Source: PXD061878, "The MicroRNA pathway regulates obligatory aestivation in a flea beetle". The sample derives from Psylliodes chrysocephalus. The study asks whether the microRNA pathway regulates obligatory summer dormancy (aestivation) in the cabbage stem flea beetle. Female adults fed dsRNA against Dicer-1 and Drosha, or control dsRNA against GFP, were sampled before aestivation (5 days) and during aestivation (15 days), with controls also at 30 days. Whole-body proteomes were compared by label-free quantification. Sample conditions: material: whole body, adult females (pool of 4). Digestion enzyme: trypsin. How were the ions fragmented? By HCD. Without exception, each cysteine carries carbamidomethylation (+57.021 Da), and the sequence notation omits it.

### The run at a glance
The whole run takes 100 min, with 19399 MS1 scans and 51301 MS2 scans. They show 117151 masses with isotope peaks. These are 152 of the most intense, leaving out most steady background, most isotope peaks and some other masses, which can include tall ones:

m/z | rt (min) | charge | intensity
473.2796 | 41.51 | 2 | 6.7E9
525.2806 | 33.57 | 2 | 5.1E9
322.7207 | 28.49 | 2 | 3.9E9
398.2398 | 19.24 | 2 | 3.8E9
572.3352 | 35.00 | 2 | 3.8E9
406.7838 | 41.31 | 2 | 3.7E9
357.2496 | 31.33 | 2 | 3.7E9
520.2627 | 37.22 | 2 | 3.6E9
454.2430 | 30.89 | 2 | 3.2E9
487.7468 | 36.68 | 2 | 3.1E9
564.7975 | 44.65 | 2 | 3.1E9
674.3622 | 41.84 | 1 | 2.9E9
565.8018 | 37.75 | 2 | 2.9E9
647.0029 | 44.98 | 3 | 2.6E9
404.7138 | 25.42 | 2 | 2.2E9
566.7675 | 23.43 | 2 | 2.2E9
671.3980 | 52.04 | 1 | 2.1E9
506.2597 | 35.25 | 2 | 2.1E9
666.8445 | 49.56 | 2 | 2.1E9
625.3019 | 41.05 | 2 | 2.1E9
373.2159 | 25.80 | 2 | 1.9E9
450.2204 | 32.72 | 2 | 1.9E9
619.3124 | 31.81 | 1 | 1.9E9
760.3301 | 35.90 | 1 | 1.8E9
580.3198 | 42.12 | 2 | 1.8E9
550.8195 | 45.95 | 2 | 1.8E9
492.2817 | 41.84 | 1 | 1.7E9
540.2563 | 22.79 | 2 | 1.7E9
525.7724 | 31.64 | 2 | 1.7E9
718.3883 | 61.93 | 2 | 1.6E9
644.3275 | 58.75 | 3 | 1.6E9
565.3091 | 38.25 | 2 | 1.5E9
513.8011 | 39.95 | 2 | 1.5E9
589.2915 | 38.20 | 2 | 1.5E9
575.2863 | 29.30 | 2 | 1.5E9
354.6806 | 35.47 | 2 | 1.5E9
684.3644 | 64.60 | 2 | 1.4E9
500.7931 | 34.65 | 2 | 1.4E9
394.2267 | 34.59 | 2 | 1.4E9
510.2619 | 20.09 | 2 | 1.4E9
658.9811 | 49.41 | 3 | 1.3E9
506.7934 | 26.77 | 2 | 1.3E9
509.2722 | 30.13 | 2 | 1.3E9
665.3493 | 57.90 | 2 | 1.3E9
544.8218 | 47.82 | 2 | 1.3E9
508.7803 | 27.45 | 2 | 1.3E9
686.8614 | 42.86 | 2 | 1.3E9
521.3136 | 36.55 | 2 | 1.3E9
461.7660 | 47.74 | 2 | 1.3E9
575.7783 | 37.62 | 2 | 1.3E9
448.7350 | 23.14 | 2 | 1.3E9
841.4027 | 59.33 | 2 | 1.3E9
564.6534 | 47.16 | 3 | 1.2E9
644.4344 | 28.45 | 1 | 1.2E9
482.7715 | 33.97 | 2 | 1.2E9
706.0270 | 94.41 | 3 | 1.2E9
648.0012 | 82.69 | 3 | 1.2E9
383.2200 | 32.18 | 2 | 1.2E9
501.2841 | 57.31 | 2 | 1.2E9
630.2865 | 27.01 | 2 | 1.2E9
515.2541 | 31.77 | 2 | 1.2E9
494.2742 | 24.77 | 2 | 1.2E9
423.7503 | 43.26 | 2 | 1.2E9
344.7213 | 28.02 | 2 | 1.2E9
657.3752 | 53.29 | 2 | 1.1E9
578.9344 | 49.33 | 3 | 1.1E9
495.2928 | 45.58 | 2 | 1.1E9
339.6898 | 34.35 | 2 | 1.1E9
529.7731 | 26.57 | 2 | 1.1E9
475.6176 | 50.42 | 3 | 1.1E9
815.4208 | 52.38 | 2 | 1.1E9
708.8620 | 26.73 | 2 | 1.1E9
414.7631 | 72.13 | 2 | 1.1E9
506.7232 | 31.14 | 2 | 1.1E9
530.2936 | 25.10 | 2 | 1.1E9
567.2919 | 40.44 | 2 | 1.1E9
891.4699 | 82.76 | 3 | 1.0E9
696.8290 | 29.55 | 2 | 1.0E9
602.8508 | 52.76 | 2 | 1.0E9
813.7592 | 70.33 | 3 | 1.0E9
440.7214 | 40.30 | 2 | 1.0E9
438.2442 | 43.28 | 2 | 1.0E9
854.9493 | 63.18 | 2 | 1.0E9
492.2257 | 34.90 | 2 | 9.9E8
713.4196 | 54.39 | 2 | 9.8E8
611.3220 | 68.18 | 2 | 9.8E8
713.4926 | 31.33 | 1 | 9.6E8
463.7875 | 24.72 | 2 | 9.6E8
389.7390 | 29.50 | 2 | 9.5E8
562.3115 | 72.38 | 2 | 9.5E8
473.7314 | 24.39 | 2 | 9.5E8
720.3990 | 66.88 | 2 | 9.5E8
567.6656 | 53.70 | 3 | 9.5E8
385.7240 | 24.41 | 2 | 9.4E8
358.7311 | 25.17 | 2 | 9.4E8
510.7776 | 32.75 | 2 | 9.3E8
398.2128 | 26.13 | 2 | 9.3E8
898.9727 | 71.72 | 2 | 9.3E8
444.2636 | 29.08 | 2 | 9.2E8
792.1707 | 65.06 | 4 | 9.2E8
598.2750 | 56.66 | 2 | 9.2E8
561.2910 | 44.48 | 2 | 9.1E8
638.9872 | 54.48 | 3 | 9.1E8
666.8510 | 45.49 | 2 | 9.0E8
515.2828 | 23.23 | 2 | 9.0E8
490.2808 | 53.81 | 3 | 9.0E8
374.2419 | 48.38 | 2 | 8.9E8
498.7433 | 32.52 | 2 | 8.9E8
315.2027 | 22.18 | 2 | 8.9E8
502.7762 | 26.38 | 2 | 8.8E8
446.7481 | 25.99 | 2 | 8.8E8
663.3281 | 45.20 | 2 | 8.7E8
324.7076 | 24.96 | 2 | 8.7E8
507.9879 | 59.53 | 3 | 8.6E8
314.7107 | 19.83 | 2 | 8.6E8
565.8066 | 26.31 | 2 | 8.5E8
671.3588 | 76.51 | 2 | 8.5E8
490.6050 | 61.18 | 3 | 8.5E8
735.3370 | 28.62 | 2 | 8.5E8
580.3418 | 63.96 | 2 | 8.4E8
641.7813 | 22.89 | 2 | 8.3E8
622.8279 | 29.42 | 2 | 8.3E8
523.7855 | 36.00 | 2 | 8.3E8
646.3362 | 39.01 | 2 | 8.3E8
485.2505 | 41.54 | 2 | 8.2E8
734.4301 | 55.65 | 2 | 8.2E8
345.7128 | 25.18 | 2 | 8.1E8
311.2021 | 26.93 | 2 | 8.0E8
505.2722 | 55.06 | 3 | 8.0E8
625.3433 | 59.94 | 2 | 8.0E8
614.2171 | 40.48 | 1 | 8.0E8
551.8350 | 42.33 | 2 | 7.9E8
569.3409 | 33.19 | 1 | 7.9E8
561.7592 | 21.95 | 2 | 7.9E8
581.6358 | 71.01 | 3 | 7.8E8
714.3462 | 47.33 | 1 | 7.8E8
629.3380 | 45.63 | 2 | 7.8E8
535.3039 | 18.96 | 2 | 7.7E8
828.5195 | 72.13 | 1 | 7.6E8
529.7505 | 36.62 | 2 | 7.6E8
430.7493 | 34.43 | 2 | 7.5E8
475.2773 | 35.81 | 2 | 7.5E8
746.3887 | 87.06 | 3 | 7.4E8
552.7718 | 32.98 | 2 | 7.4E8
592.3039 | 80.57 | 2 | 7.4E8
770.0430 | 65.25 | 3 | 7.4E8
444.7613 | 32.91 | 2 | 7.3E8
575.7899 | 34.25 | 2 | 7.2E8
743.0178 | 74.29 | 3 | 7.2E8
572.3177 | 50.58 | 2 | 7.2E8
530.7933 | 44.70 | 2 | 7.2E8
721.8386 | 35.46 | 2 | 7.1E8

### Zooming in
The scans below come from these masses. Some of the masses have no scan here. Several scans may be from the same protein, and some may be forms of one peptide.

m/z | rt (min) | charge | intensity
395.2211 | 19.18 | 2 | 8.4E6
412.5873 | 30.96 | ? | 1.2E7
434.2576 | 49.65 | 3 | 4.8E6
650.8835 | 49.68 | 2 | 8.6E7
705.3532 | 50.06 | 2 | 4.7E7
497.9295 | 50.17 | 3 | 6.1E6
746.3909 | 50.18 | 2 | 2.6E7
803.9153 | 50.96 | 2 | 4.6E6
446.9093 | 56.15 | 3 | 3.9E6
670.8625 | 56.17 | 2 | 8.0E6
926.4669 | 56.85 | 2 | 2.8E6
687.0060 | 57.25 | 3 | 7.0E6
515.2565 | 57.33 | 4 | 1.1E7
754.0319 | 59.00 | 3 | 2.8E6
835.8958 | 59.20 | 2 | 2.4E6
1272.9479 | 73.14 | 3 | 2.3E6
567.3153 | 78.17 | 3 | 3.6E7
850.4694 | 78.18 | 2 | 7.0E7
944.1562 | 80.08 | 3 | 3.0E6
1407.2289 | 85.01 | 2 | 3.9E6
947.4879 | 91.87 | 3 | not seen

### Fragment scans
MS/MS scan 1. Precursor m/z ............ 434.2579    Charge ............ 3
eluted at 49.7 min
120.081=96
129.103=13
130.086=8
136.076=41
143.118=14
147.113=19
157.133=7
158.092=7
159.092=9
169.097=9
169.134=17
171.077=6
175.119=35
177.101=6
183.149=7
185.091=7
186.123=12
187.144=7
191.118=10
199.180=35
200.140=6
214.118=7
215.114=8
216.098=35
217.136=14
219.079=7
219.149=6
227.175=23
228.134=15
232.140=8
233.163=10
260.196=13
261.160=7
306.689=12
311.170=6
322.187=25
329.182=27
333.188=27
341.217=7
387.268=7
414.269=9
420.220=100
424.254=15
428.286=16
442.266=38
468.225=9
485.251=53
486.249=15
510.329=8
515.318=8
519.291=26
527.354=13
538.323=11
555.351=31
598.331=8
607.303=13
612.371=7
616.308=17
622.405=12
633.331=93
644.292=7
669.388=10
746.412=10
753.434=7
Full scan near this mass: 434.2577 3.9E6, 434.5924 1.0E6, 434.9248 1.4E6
Assignment: LLTNIINVSTGR [99%]
Protein: 3-hydroxyisobutyrate dehydrogenase (PSYICH_LOCUS6988, A0A9P0GDR8)
Ions assigned: y1 at 175.119, y2 at 232.140, y3 at 333.188, y4 at 420.220, y5 at 519.291, y6 at 633.331, y7 at 746.412, b2 at 227.175, b4 at 442.266, b5 at 555.351, y1-17 at 158.092, y2-17 at 215.114, y6-17 at 616.308, b4-18 at 424.254, b5-17 at 538.323, a2 at 199.180, a4 at 414.269, a5 at 527.354, NV-28 internal at 186.123, NI-28 internal at 200.140, NV internal at 214.118, TN internal at 216.098, NI internal at 228.134, LTN-18 internal at 311.170, LTN internal at 329.182, NII internal at 341.217

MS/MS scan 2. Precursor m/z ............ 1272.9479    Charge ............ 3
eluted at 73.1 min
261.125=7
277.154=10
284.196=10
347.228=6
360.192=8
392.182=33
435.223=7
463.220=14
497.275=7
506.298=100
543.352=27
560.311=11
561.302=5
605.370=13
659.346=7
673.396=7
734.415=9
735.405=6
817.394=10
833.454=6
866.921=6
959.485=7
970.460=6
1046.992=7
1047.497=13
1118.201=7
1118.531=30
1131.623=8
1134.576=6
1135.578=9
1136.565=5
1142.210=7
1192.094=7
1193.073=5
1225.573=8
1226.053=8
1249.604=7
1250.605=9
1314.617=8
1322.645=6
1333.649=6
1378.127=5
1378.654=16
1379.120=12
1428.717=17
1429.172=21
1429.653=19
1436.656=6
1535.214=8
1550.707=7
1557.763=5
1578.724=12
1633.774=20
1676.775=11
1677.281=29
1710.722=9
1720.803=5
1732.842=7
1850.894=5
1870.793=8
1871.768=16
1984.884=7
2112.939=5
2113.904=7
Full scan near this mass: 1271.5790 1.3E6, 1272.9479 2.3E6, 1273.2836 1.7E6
Assignment: YIDAPVSGGVTGAEDGTLTFMVGGADSDMKEAEPVLSK as its M+2 isotope [90%]
Protein: 3-hydroxyisobutyrate dehydrogenase (PSYICH_LOCUS6988, A0A9P0GDR8)
Ions assigned: y3 at 347.228, y5 at 543.352, y10 at 1131.623, y12 at 1333.649, y16 at 1633.774, y16^2 at 817.394, y17 at 1732.842, y17^2 at 866.921, y23^2 at 1192.094, y24^2 at 1249.604, y27^2 at 1378.127, y31^2 at 1535.214, y32^2 at 1578.724, y34^2 at 1676.775, b2 at 277.154, b3 at 392.182, b4 at 463.220, b6 at 659.346, b10 at 959.485, y20-18^2 at 1047.497, a4 at 435.223, PVSGGV internal at 497.275, y34^2 isotope at 1677.281

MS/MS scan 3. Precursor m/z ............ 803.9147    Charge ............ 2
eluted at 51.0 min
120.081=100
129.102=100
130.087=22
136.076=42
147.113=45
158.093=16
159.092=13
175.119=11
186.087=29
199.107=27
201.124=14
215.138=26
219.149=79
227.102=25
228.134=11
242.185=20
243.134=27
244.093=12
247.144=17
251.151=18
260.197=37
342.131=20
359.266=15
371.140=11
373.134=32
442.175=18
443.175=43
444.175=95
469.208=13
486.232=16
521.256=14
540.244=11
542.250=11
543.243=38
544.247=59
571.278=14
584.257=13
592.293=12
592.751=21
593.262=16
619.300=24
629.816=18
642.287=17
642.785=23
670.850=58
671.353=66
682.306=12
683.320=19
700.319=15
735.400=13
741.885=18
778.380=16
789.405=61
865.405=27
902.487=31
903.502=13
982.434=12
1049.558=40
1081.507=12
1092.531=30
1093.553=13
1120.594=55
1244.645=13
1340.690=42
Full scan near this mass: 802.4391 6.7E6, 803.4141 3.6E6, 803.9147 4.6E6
Assignment: NASNVAFIGIGQMGAR as its M+1 isotope [90%]
Protein: 3-hydroxyisobutyrate dehydrogenase (PSYICH_LOCUS6988, A0A9P0GDR8)
Ions assigned: y1 at 175.119, y6 at 619.300, y8 at 789.405, y9 at 902.487, y10 at 1049.558, y11 at 1120.594, b2 at 186.087, b5 at 486.232, b5-17 at 469.208, b6-17 at 540.244, a2 at 158.093, GIG internal at 228.134, Imm-F at 120.081

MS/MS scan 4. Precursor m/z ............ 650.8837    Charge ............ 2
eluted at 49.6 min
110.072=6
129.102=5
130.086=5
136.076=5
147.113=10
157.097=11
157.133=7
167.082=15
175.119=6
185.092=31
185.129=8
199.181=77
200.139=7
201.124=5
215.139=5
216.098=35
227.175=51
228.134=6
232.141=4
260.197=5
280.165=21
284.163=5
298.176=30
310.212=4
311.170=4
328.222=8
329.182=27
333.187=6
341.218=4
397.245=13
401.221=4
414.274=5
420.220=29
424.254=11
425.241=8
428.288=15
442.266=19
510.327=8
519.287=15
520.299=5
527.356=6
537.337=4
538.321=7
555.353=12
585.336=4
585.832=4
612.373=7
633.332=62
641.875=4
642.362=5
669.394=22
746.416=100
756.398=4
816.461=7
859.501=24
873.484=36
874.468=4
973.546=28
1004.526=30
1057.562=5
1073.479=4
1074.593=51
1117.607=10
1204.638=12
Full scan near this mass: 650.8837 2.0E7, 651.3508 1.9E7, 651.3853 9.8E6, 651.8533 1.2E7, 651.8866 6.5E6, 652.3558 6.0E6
Same neutral mass as scan 1, in a different charge state and at about the same time. Shared peaks include scan 1's b5, y1, y2, y3, y4, y5, y6 and y7.
Assignment: LLTNIINVSTGR [99%]
Protein: 3-hydroxyisobutyrate dehydrogenase (PSYICH_LOCUS6988, A0A9P0GDR8)
Ions assigned: y1 at 175.119, y2 at 232.141, y3 at 333.187, y4 at 420.220, y5 at 519.287, y6 at 633.332, y7 at 746.416, y8 at 859.501, y9 at 973.546, y10 at 1074.593, b2 at 227.175, b3 at 328.222, b4 at 442.266, b5 at 555.353, y10-17 at 1057.562, y11-18^2 at 585.336, y11-17^2 at 585.832, b3-18 at 310.212, b4-18 at 424.254, b4-17 at 425.241, b5-18 at 537.337, b5-17 at 538.321, a2 at 199.181, a4 at 414.274, a5 at 527.356, prec-18^2 at 641.875, prec-17^2 at 642.362, NI-28 internal at 200.139, LT internal at 215.139, TN internal at 216.098, NI internal at 228.134, LTN-18 internal at 311.170, LTN internal at 329.182, NII internal at 341.218

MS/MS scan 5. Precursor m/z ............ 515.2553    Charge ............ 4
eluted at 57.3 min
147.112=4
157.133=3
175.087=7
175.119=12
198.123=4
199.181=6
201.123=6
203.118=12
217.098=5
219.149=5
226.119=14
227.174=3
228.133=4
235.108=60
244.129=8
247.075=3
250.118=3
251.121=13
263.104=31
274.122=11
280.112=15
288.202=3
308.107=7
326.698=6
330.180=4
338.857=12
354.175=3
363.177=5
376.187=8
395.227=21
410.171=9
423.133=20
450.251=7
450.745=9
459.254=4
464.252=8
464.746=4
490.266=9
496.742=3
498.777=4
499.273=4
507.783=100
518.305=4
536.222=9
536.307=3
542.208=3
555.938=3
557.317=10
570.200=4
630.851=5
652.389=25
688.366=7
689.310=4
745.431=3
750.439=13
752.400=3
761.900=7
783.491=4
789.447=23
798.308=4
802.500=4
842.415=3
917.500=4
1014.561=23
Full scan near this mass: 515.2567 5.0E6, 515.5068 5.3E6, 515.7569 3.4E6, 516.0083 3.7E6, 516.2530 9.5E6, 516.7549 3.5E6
Assignment: DFICFDFVPQHHNIIR [99%]
Protein: Uncharacterized protein (PSYICH_LOCUS409, A0A9P0CEU0)
Ions assigned: y1 at 175.119, y2 at 288.202, y5 at 652.389, y5^2 at 326.698, y6 at 789.447, y6^2 at 395.227, y7 at 917.500, y7^2 at 459.254, y8 at 1014.561, y8^2 at 507.783, y8^3 at 338.857, y9^2 at 557.317, y10^2 at 630.851, y11^2 at 688.366, y12^2 at 761.900, b2 at 263.104, b3 at 376.187, b4 at 536.222, b6 at 798.308, y7-17^2 at 450.745, y8-17^2 at 499.273, a2 at 235.108, PQ-28 internal at 198.123, II-28 internal at 199.181, PQ internal at 226.119, II internal at 227.174, NI internal at 228.133, IC internal at 274.122, CF-28 internal at 280.112, CF internal at 308.107, PQH internal at 363.177, FDF internal at 410.171, CFD internal at 423.133, CFDF internal at 570.200

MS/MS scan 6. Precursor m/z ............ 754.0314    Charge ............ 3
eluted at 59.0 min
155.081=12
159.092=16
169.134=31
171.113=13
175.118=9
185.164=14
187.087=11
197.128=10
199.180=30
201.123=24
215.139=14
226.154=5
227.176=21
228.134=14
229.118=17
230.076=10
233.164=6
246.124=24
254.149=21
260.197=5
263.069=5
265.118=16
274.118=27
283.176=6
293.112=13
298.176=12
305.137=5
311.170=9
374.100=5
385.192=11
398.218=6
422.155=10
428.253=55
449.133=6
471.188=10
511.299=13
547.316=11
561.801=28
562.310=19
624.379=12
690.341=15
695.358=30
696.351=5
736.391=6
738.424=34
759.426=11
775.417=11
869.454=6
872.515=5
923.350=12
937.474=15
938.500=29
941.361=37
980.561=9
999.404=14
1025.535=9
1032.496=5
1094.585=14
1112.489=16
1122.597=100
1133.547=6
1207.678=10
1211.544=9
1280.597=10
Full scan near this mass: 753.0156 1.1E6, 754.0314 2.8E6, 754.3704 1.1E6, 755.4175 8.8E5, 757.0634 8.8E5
Assignment: SWSSDTYNPVPGVMPNVPPSK as its M+1 isotope [90%]
Protein: 3-hydroxyisobutyrate dehydrogenase (PSYICH_LOCUS6988, A0A9P0GDR8)
Ions assigned: y4 at 428.253, y8 at 869.454, y10 at 1025.535, y11 at 1122.597, y11^2 at 561.801, b2 at 274.118, b8 at 941.361, b8-18 at 923.350, a2 at 246.124, VPG internal at 254.149, NPV internal at 311.170, PGVM internal at 385.192, Imm-W at 159.092

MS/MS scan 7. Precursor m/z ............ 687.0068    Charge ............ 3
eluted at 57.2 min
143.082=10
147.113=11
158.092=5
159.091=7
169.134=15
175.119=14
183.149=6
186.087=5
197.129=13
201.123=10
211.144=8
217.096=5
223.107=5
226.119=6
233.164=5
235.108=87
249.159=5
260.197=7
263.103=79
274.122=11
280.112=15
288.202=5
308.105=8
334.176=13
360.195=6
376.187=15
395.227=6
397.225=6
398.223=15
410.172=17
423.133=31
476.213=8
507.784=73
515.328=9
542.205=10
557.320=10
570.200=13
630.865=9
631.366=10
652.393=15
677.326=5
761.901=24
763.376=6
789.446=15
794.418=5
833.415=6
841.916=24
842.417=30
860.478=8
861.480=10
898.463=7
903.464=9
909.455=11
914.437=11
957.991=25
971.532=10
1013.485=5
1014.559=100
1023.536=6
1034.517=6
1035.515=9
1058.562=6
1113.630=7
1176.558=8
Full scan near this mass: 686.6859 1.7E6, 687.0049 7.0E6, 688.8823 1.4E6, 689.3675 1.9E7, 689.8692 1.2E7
Assignment: DFICFDFVPQHHNIIR as its M+1 isotope [99%]
Protein: Uncharacterized protein (PSYICH_LOCUS409, A0A9P0CEU0)
Ions assigned: y1 at 175.119, y2 at 288.202, y4 at 515.328, y5 at 652.393, y6 at 789.446, y6^2 at 395.227, y8 at 1014.559, y8^2 at 507.784, y9 at 1113.630, y9^2 at 557.320, y12^2 at 761.901, y13^2 at 841.916, y14^2 at 898.463, b2 at 263.103, b3 at 376.187, y1-17 at 158.092, a2 at 235.108, VP-28 internal at 169.134, VP internal at 197.129, PQ internal at 226.119, IC internal at 274.122, CF-28 internal at 280.112, CF internal at 308.105, FDF internal at 410.172, CFD internal at 423.133, CFDF internal at 570.200, y13^2 isotope at 842.417

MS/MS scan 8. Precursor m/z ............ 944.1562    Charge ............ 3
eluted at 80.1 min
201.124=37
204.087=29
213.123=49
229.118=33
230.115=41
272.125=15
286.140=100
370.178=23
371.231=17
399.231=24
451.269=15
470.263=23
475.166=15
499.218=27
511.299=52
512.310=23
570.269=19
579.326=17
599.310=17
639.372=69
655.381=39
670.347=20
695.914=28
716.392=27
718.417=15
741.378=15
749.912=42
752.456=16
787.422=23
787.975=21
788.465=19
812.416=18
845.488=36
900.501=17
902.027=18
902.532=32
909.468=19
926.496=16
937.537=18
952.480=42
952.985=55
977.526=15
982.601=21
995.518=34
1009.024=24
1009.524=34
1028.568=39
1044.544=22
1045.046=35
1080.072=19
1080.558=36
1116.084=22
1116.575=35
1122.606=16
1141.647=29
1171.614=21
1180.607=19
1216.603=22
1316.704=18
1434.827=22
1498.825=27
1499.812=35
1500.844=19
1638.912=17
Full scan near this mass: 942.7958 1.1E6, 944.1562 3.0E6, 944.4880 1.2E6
Assignment: DLGLAEAAALSCGTPLM[Oxidation]LGALAHQIYR as its M+2 isotope [98%]
Protein: 3-hydroxyisobutyrate dehydrogenase (PSYICH_LOCUS6988, A0A9P0GDR8)
Ions assigned: y3 at 451.269, y4 at 579.326, y5 at 716.392, y6 at 787.422, y7 at 900.501, y9 at 1028.568, y10 at 1141.647, y13 at 1498.825, y13^2 at 749.912, y17^2 at 952.480, y18^2 at 1009.024, y19^2 at 1044.544, y20^2 at 1080.072, b2 at 229.118, b3 at 286.140, b4 at 399.231, b5 at 470.263, b6 at 599.310, b7 at 670.347, b8 at 741.378, b9 at 812.416, y13-64 at 1434.827, b23-18^2 at 1116.575, b24-18^2 at 1180.607, a2 at 201.124, a4 at 371.231, AEA internal at 272.125, y17^2 isotope at 952.985, y18^2 isotope at 1009.524, y19^2 isotope at 1045.046

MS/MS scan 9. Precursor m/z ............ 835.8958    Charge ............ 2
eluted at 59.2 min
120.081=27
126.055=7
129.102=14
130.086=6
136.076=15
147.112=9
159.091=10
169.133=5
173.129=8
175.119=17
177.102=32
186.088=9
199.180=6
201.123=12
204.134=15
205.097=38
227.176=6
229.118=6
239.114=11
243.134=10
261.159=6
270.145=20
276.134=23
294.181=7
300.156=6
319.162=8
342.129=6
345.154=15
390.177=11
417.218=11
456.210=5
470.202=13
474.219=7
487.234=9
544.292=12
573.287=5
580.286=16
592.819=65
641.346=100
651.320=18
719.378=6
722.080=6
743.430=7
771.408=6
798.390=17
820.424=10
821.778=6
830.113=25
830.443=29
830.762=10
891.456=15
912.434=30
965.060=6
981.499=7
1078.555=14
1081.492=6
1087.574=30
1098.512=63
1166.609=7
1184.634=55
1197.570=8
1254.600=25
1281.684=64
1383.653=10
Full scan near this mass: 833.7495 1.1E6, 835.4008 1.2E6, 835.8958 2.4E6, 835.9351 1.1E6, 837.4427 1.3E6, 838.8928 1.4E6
Assignment: SSLEGVWNFAYQNR [90%]
Protein: Uncharacterized protein (PSYICH_LOCUS409, A0A9P0CEU0)
Ions assigned: y1 at 175.119, y3 at 417.218, y4 at 580.286, y5 at 651.320, y6 at 798.390, y7 at 912.434, y8 at 1098.512, y9 at 1197.570, y11 at 1383.653, b5 at 474.219, b6 at 573.287, y8-17 at 1081.492, b3-18 at 270.145, b5-18 at 456.210, LEG internal at 300.156, Imm-F at 120.081, Imm-Y at 136.076, Imm-W at 159.091

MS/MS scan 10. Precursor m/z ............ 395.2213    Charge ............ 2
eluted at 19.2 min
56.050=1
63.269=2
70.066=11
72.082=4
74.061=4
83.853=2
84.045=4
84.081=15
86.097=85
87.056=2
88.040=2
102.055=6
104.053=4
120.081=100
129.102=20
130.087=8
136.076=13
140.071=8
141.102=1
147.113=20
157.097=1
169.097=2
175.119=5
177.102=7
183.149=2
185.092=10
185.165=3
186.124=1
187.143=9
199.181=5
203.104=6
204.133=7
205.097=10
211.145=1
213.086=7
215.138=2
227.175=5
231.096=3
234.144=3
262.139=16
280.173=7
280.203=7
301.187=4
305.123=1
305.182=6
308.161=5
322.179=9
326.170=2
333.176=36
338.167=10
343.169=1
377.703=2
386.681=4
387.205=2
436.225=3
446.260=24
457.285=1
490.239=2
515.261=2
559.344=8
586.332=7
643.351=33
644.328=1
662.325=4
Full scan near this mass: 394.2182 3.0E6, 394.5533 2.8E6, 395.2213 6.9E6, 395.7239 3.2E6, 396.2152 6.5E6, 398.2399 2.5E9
Assignment: ETLLADK [85%]
Protein: 3-hydroxyisobutyrate dehydrogenase (PSYICH_LOCUS6988, A0A9P0GDR8)
Ions assigned: y1 at 147.113, y2 at 262.139, y3 at 333.176, y4 at 446.260, y5 at 559.344, y5^2 at 280.173, b2 at 231.096, y1-18 at 129.102, y1-17 at 130.087, b2-18 at 213.086, b3-18 at 326.170, a1 at 102.055, a2 at 203.104, Imm-T at 74.061, Imm-E-18 at 84.045, Imm-K-17 at 84.081, Imm-L/I at 86.097, Imm-D at 88.040

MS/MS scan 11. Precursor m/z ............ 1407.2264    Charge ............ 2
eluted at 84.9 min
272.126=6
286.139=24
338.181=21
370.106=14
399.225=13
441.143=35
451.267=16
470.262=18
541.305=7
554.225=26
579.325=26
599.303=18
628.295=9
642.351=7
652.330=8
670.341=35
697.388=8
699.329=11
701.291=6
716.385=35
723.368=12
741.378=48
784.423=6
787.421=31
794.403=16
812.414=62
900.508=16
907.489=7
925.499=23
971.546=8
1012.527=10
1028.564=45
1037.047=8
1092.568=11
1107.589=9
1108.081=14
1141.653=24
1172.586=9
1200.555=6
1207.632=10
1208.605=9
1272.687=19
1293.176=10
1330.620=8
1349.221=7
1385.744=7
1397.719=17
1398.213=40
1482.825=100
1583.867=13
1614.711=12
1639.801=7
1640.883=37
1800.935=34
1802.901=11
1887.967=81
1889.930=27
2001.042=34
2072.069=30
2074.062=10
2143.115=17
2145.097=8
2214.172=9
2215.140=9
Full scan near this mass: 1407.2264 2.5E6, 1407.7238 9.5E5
Assignment: DLGLAEAAALSCGTPLMLGALAHQIYR as its M+1 isotope [99%]
Protein: 3-hydroxyisobutyrate dehydrogenase (PSYICH_LOCUS6988, A0A9P0GDR8)
Ions assigned: y2 at 338.181, y3 at 451.267, y4 at 579.325, y5 at 716.385, y6 at 787.421, y7 at 900.508, y8 at 971.546, y9 at 1028.564, y10 at 1141.653, y11 at 1272.687, y13 at 1482.825, y14 at 1583.867, y15 at 1640.883, y16 at 1800.935, y17 at 1887.967, y18 at 2001.042, y19 at 2072.069, y20 at 2143.115, y21 at 2214.172, y21^2 at 1107.589, y23^2 at 1207.632, y26^2 at 1349.221, b3 at 286.139, b4 at 399.225, b5 at 470.262, b6 at 599.303, b7 at 670.341, b8 at 741.378, b9 at 812.414, b10 at 925.499, b11 at 1012.527, b14 at 1330.620, b7-18 at 652.330, b8-18 at 723.368, b9-18 at 794.403, b10-18 at 907.489, b24-18^2 at 1172.586, a9 at 784.423, prec-18^2 at 1397.719, prec-17^2 at 1398.213, AEA internal at 272.126

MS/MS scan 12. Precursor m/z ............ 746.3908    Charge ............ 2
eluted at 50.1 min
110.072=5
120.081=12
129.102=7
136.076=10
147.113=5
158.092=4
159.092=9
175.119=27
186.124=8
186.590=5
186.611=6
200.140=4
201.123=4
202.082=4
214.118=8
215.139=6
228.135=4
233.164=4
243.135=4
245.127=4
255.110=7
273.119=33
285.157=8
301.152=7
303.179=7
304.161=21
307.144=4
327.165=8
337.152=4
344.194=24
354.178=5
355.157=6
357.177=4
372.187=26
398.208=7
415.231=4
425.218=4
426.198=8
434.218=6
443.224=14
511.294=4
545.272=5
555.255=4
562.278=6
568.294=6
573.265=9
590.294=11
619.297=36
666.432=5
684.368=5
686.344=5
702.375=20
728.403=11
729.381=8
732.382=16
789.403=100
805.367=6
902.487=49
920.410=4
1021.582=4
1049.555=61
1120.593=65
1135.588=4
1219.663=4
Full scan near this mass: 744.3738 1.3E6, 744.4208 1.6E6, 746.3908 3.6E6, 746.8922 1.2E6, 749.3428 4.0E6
Assignment: ASNVAFIGIGQMGAR [99%]
Protein: 3-hydroxyisobutyrate dehydrogenase (PSYICH_LOCUS6988, A0A9P0GDR8)
Ions assigned: y1 at 175.119, y3 at 303.179, y4 at 434.218, y5 at 562.278, y6 at 619.297, y7 at 732.382, y8 at 789.403, y9 at 902.487, y10 at 1049.555, y11 at 1120.593, y12 at 1219.663, b3 at 273.119, b4 at 372.187, b5 at 443.224, b6 at 590.294, y1-17 at 158.092, b3-18 at 255.110, b4-18 at 354.178, b4-17 at 355.157, b5-18 at 425.218, b5-17 at 426.198, b6-17 at 573.265, b7-17 at 686.344, a3 at 245.127, a4 at 344.194, a5 at 415.231, NV-28 internal at 186.124, SN internal at 202.082, NV internal at 214.118, GIG internal at 228.135, NVA internal at 285.157, SNV internal at 301.152, Imm-F at 120.081

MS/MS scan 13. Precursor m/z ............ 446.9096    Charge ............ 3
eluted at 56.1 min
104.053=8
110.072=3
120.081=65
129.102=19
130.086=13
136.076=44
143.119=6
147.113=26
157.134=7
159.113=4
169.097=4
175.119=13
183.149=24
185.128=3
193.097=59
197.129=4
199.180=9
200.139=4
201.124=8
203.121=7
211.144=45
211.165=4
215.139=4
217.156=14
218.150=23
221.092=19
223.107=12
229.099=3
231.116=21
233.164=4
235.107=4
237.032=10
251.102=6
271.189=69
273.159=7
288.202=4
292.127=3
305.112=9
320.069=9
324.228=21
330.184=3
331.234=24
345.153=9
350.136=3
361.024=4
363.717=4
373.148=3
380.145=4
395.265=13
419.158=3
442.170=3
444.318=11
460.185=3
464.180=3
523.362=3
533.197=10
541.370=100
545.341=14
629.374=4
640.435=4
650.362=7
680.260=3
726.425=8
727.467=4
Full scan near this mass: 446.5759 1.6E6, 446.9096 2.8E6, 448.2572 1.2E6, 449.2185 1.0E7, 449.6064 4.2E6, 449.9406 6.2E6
Assignment: GYEGGFSVPLIAK as its M+1 isotope [99%]
Protein: 3-hydroxyisobutyrate dehydrogenase (PSYICH_LOCUS6988, A0A9P0GDR8)
Ions assigned: y1 at 147.113, y2 at 218.150, y3 at 331.234, y4 at 444.318, y5 at 541.370, y5^2 at 271.189, y6 at 640.435, y7 at 727.467, b2 at 221.092, b3 at 350.136, b5 at 464.180, y1-18 at 129.102, y1-17 at 130.086, y2-18 at 200.139, y2-17 at 201.124, b7-18 at 680.260, a2 at 193.097, IA-28 internal at 157.134, PL-28 internal at 183.149, IA internal at 185.128, VP internal at 197.129, PL internal at 211.144, FS internal at 235.107, GFS internal at 292.127, PLI internal at 324.228, PLIA internal at 395.265, Imm-F at 120.081, Imm-Y at 136.076

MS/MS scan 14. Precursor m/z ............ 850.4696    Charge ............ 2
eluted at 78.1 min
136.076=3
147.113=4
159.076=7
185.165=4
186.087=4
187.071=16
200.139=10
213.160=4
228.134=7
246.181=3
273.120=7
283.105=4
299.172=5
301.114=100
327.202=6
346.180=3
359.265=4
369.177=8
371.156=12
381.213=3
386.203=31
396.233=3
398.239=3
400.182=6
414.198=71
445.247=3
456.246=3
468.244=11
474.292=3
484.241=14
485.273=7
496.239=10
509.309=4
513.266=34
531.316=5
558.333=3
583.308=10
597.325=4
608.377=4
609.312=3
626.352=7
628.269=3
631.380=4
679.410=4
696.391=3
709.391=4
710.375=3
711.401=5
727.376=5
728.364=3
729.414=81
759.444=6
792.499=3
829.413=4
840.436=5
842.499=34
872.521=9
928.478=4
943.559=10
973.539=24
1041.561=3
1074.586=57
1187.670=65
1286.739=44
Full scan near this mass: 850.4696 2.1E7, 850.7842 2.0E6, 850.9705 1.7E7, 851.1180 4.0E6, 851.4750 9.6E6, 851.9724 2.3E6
Assignment: DANIVITMLPTGDIVK [99%]
Protein: 3-hydroxyisobutyrate dehydrogenase (PSYICH_LOCUS6988, A0A9P0GDR8)
Ions assigned: y1 at 147.113, y2 at 246.181, y3 at 359.265, y4 at 474.292, y5 at 531.316, y7 at 729.414, y8 at 842.499, y9 at 973.539, y10 at 1074.586, y11 at 1187.670, y12 at 1286.739, b2 at 187.071, b3 at 301.114, b4 at 414.198, b5 at 513.266, b6 at 626.352, y7-18 at 711.401, b3-18 at 283.105, b5-17 at 496.239, b7-18 at 709.391, b7-17 at 710.375, b8-18 at 840.436, a2 at 159.076, a3 at 273.120, a4 at 386.203, a5 at 485.273, IV-28 internal at 185.165, AN internal at 186.087, NI-28 internal at 200.139, IV internal at 213.160, NI internal at 228.134, ANI internal at 299.172, NIV internal at 327.202, ITM internal at 346.180, PTGD internal at 371.156, ANIV internal at 398.239, VITM internal at 445.247, PTGDI internal at 484.241, PTGDIV internal at 583.308

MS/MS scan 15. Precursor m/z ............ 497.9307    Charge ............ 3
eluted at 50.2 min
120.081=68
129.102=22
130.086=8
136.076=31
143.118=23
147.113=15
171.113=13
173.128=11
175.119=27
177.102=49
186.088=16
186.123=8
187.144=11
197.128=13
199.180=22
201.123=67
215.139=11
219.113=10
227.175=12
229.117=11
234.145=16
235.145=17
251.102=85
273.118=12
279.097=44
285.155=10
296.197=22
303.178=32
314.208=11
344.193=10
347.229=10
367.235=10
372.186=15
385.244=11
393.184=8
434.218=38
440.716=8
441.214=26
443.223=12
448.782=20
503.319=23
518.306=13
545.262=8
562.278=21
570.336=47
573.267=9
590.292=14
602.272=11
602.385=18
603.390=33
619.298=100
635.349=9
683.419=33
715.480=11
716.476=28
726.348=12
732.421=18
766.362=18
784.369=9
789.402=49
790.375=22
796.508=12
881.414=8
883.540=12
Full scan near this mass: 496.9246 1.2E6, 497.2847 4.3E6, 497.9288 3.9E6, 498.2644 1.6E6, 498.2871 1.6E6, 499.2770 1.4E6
Same neutral mass as scan 12, in a different charge state and at about the same time. Recurring here: scan 12's b5, b6, y1, y3, y4, y5, y6 and y8.
Assignment: ASNVAFIGIGQMGAR [99%]
Protein: 3-hydroxyisobutyrate dehydrogenase (PSYICH_LOCUS6988, A0A9P0GDR8)
Ions assigned: y1 at 175.119, y3 at 303.178, y4 at 434.218, y5 at 562.278, y6 at 619.298, y8 at 789.402, b3 at 273.118, b4 at 372.186, b5 at 443.223, b6 at 590.292, y6-17 at 602.272, b6-17 at 573.267, a4 at 344.193, NVA internal at 285.155, Imm-F at 120.081

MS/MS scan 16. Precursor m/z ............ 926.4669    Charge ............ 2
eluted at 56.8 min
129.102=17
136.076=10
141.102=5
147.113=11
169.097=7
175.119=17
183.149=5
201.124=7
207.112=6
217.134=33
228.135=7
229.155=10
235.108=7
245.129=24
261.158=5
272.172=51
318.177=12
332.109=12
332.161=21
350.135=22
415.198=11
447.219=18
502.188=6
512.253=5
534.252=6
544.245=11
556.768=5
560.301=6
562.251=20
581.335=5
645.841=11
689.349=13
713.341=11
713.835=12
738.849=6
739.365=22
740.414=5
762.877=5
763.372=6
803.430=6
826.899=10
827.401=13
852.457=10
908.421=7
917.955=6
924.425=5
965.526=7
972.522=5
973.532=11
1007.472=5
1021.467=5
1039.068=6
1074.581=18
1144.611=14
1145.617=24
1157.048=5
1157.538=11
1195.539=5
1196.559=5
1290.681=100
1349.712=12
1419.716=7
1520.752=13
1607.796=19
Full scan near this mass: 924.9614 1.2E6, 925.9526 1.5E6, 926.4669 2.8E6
Assignment: PFSTEPNNLINLSSYR [99%]
Protein: Large ribosomal subunit protein eL28 (PSYICH_LOCUS15557, A0A9P0D847)
Ions assigned: y1 at 175.119, y4 at 512.253, y6 at 739.365, y7 at 852.457, y8 at 965.526, y11 at 1290.681, y11^2 at 645.841, y12 at 1419.716, y13 at 1520.752, y14 at 1607.796, b2 at 245.129, b3 at 332.161, b5 at 562.251, b4-18 at 415.198, b5-18 at 544.245, a2 at 217.134, a5 at 534.252, prec-17^2 at 917.955, LS internal at 201.124, FS-28 internal at 207.112, NL internal at 228.135, FS internal at 235.108, Imm-Y at 136.076

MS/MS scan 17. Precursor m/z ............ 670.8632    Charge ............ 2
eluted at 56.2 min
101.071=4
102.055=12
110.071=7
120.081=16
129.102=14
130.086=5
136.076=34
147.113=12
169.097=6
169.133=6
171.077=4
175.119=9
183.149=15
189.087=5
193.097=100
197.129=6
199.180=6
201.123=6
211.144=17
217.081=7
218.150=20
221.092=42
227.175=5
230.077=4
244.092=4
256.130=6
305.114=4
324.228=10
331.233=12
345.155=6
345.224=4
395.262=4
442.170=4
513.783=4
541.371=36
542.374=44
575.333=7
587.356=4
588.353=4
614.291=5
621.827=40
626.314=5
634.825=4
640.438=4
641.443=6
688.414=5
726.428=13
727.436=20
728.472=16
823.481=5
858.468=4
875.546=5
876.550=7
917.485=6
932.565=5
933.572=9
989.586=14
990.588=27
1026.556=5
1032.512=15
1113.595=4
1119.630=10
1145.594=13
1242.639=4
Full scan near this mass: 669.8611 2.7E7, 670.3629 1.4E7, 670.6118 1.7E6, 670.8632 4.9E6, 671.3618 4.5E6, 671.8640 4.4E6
Assignment: GYEGGFSVPLIAK as its M+3 isotope [99%]
Protein: 3-hydroxyisobutyrate dehydrogenase (PSYICH_LOCUS6988, A0A9P0GDR8)
Ions assigned: y1 at 147.113, y2 at 218.150, y3 at 331.233, y5 at 541.371, y6 at 640.438, b2 at 221.092, y1-18 at 129.102, y1-17 at 130.086, y2-17 at 201.123, a2 at 193.097, EGG internal at 244.092, PLI internal at 324.228, PLIA internal at 395.262, Imm-E at 102.055, Imm-F at 120.081, Imm-Y at 136.076, y5 isotope at 542.374, y6 isotope at 641.443

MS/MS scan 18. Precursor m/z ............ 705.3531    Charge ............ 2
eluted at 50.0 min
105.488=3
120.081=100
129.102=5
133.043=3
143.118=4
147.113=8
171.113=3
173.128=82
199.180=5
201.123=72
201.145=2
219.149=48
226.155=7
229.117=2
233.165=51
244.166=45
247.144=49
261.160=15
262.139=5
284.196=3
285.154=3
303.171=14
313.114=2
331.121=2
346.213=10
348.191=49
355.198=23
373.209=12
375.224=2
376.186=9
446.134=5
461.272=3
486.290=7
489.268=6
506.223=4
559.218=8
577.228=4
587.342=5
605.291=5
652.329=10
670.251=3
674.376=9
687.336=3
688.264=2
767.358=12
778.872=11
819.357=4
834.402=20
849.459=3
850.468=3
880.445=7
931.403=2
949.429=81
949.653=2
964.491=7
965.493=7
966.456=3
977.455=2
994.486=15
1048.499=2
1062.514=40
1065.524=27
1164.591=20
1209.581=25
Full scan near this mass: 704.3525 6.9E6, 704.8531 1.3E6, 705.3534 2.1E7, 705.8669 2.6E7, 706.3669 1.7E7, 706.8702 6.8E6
Assignment: SLFIDCSTIEPK [99%]
Protein: 3-hydroxyisobutyrate dehydrogenase (PSYICH_LOCUS6988, A0A9P0GDR8)
Ions assigned: y1 at 147.113, y2 at 244.166, y3 at 373.209, y4 at 486.290, y5 at 587.342, y6 at 674.376, y7 at 834.402, y8 at 949.429, y9 at 1062.514, y10 at 1209.581, y10^2 at 605.291, b2 at 201.123, b3 at 348.191, b4 at 461.272, y1-18 at 129.102, y2-18 at 226.155, y3-18 at 355.198, a2 at 173.128, ID internal at 229.117, LF-28 internal at 233.165, LF internal at 261.160, FID internal at 376.186, Imm-F at 120.081, Imm-C(cam) at 133.043
Likely also present: VFVANLDYNIDK [z=2] - b2 at 247.144, y2 at 262.139, b3 at 346.213, y3 at 375.224, y4 at 489.268, y5 at 652.329, y6 at 767.358, y7 at 880.445, y8 at 994.486, y9 at 1065.524, y10 at 1164.591

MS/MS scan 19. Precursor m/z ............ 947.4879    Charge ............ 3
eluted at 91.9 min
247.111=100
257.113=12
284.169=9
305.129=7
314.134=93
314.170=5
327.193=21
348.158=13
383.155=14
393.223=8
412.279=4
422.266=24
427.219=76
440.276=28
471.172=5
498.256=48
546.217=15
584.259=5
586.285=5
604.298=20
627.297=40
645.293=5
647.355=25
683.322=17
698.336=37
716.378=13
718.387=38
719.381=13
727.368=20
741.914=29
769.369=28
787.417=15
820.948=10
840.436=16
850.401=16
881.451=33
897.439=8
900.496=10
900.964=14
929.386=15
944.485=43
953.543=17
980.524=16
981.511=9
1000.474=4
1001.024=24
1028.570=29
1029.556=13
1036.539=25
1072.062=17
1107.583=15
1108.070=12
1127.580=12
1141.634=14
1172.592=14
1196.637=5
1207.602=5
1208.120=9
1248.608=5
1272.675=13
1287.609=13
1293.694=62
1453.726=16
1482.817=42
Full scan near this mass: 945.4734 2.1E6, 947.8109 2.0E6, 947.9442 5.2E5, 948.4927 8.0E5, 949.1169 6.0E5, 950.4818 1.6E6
Assignment: [Formyl]-DLGLAEAAALSCGTPLMLGALAHQIYR [90%]
Protein: 3-hydroxyisobutyrate dehydrogenase (PSYICH_LOCUS6988, A0A9P0GDR8)
Ions assigned: y5 at 716.378, y6 at 787.417, y7 at 900.496, y9 at 1028.570, y10 at 1141.634, y11 at 1272.675, y13 at 1482.817, y13^2 at 741.914, y15^2 at 820.948, y16^2 at 900.964, y17^2 at 944.485, y18^2 at 1001.024, y19^2 at 1036.539, y20^2 at 1072.062, y21^2 at 1107.583, y23^2 at 1207.602, b2 at 257.113, b3 at 314.134, b4 at 427.219, b5 at 498.256, b6 at 627.297, b7 at 698.336, b8 at 769.369, LAE internal at 314.170, ALAH internal at 393.223

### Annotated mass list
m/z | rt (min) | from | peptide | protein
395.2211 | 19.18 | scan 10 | ETLLADK | 3-hydroxyisobutyrate dehydrogenase (A0A9P0GDR8)
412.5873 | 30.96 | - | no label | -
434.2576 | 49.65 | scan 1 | LLTNIINVSTGR | 3-hydroxyisobutyrate dehydrogenase (A0A9P0GDR8)
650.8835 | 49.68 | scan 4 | LLTNIINVSTGR | 3-hydroxyisobutyrate dehydrogenase (A0A9P0GDR8)
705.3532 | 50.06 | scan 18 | SLFIDCSTIEPK | 3-hydroxyisobutyrate dehydrogenase (A0A9P0GDR8)
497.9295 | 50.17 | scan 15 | ASNVAFIGIGQMGAR | 3-hydroxyisobutyrate dehydrogenase (A0A9P0GDR8)
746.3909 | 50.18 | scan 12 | ASNVAFIGIGQMGAR | 3-hydroxyisobutyrate dehydrogenase (A0A9P0GDR8)
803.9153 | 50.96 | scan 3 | NASNVAFIGIGQMGAR as its M+1 isotope | 3-hydroxyisobutyrate dehydrogenase (A0A9P0GDR8)
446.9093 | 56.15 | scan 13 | GYEGGFSVPLIAK as its M+1 isotope | 3-hydroxyisobutyrate dehydrogenase (A0A9P0GDR8)
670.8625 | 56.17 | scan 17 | GYEGGFSVPLIAK as its M+3 isotope | 3-hydroxyisobutyrate dehydrogenase (A0A9P0GDR8)
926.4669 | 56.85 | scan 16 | PFSTEPNNLINLSSYR | Large ribosomal subunit protein eL28 (A0A9P0D847)
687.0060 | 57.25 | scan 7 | DFICFDFVPQHHNIIR as its M+1 isotope | Uncharacterized protein (A0A9P0CEU0)
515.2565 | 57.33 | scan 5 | DFICFDFVPQHHNIIR | Uncharacterized protein (A0A9P0CEU0)
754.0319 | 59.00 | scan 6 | SWSSDTYNPVPGVMPNVPPSK as its M+1 isotope | 3-hydroxyisobutyrate dehydrogenase (A0A9P0GDR8)
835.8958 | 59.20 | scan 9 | SSLEGVWNFAYQNR | Uncharacterized protein (A0A9P0CEU0)
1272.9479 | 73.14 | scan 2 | YIDAPVSGGVTGAEDGTLTFMVGGADSDMKEAEPVLSK as its M+2 isotope | 3-hydroxyisobutyrate dehydrogenase (A0A9P0GDR8)
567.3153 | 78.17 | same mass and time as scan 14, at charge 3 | DANIVITMLPTGDIVK | 3-hydroxyisobutyrate dehydrogenase (A0A9P0GDR8)
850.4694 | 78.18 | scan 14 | DANIVITMLPTGDIVK | 3-hydroxyisobutyrate dehydrogenase (A0A9P0GDR8)
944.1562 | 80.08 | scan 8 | DLGLAEAAALSCGTPLM[Oxidation]LGALAHQIYR as its M+2 isotope | 3-hydroxyisobutyrate dehydrogenase (A0A9P0GDR8)
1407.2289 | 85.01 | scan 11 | DLGLAEAAALSCGTPLMLGALAHQIYR as its M+1 isotope | 3-hydroxyisobutyrate dehydrogenase (A0A9P0GDR8)
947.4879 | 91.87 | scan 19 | [Formyl]-DLGLAEAAALSCGTPLMLGALAHQIYR | 3-hydroxyisobutyrate dehydrogenase (A0A9P0GDR8)

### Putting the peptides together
- Scans 1, 2, 3, 4, 6, 8, 10, 11, 12, 13, 14, 15, 17, 18 and 19: 10 peptides of 3-hydroxyisobutyrate dehydrogenase (PSYICH_LOCUS6988, A0A9P0GDR8). These scans cover residues 17-32, 72-94, 104-115, 131-168 and 216-288 of its 312 residues.
- Scans 5, 7 and 9: 2 peptides of Uncharacterized protein (PSYICH_LOCUS409, A0A9P0CEU0). These scans cover residues 138-151 and 344-359 of its 613 residues.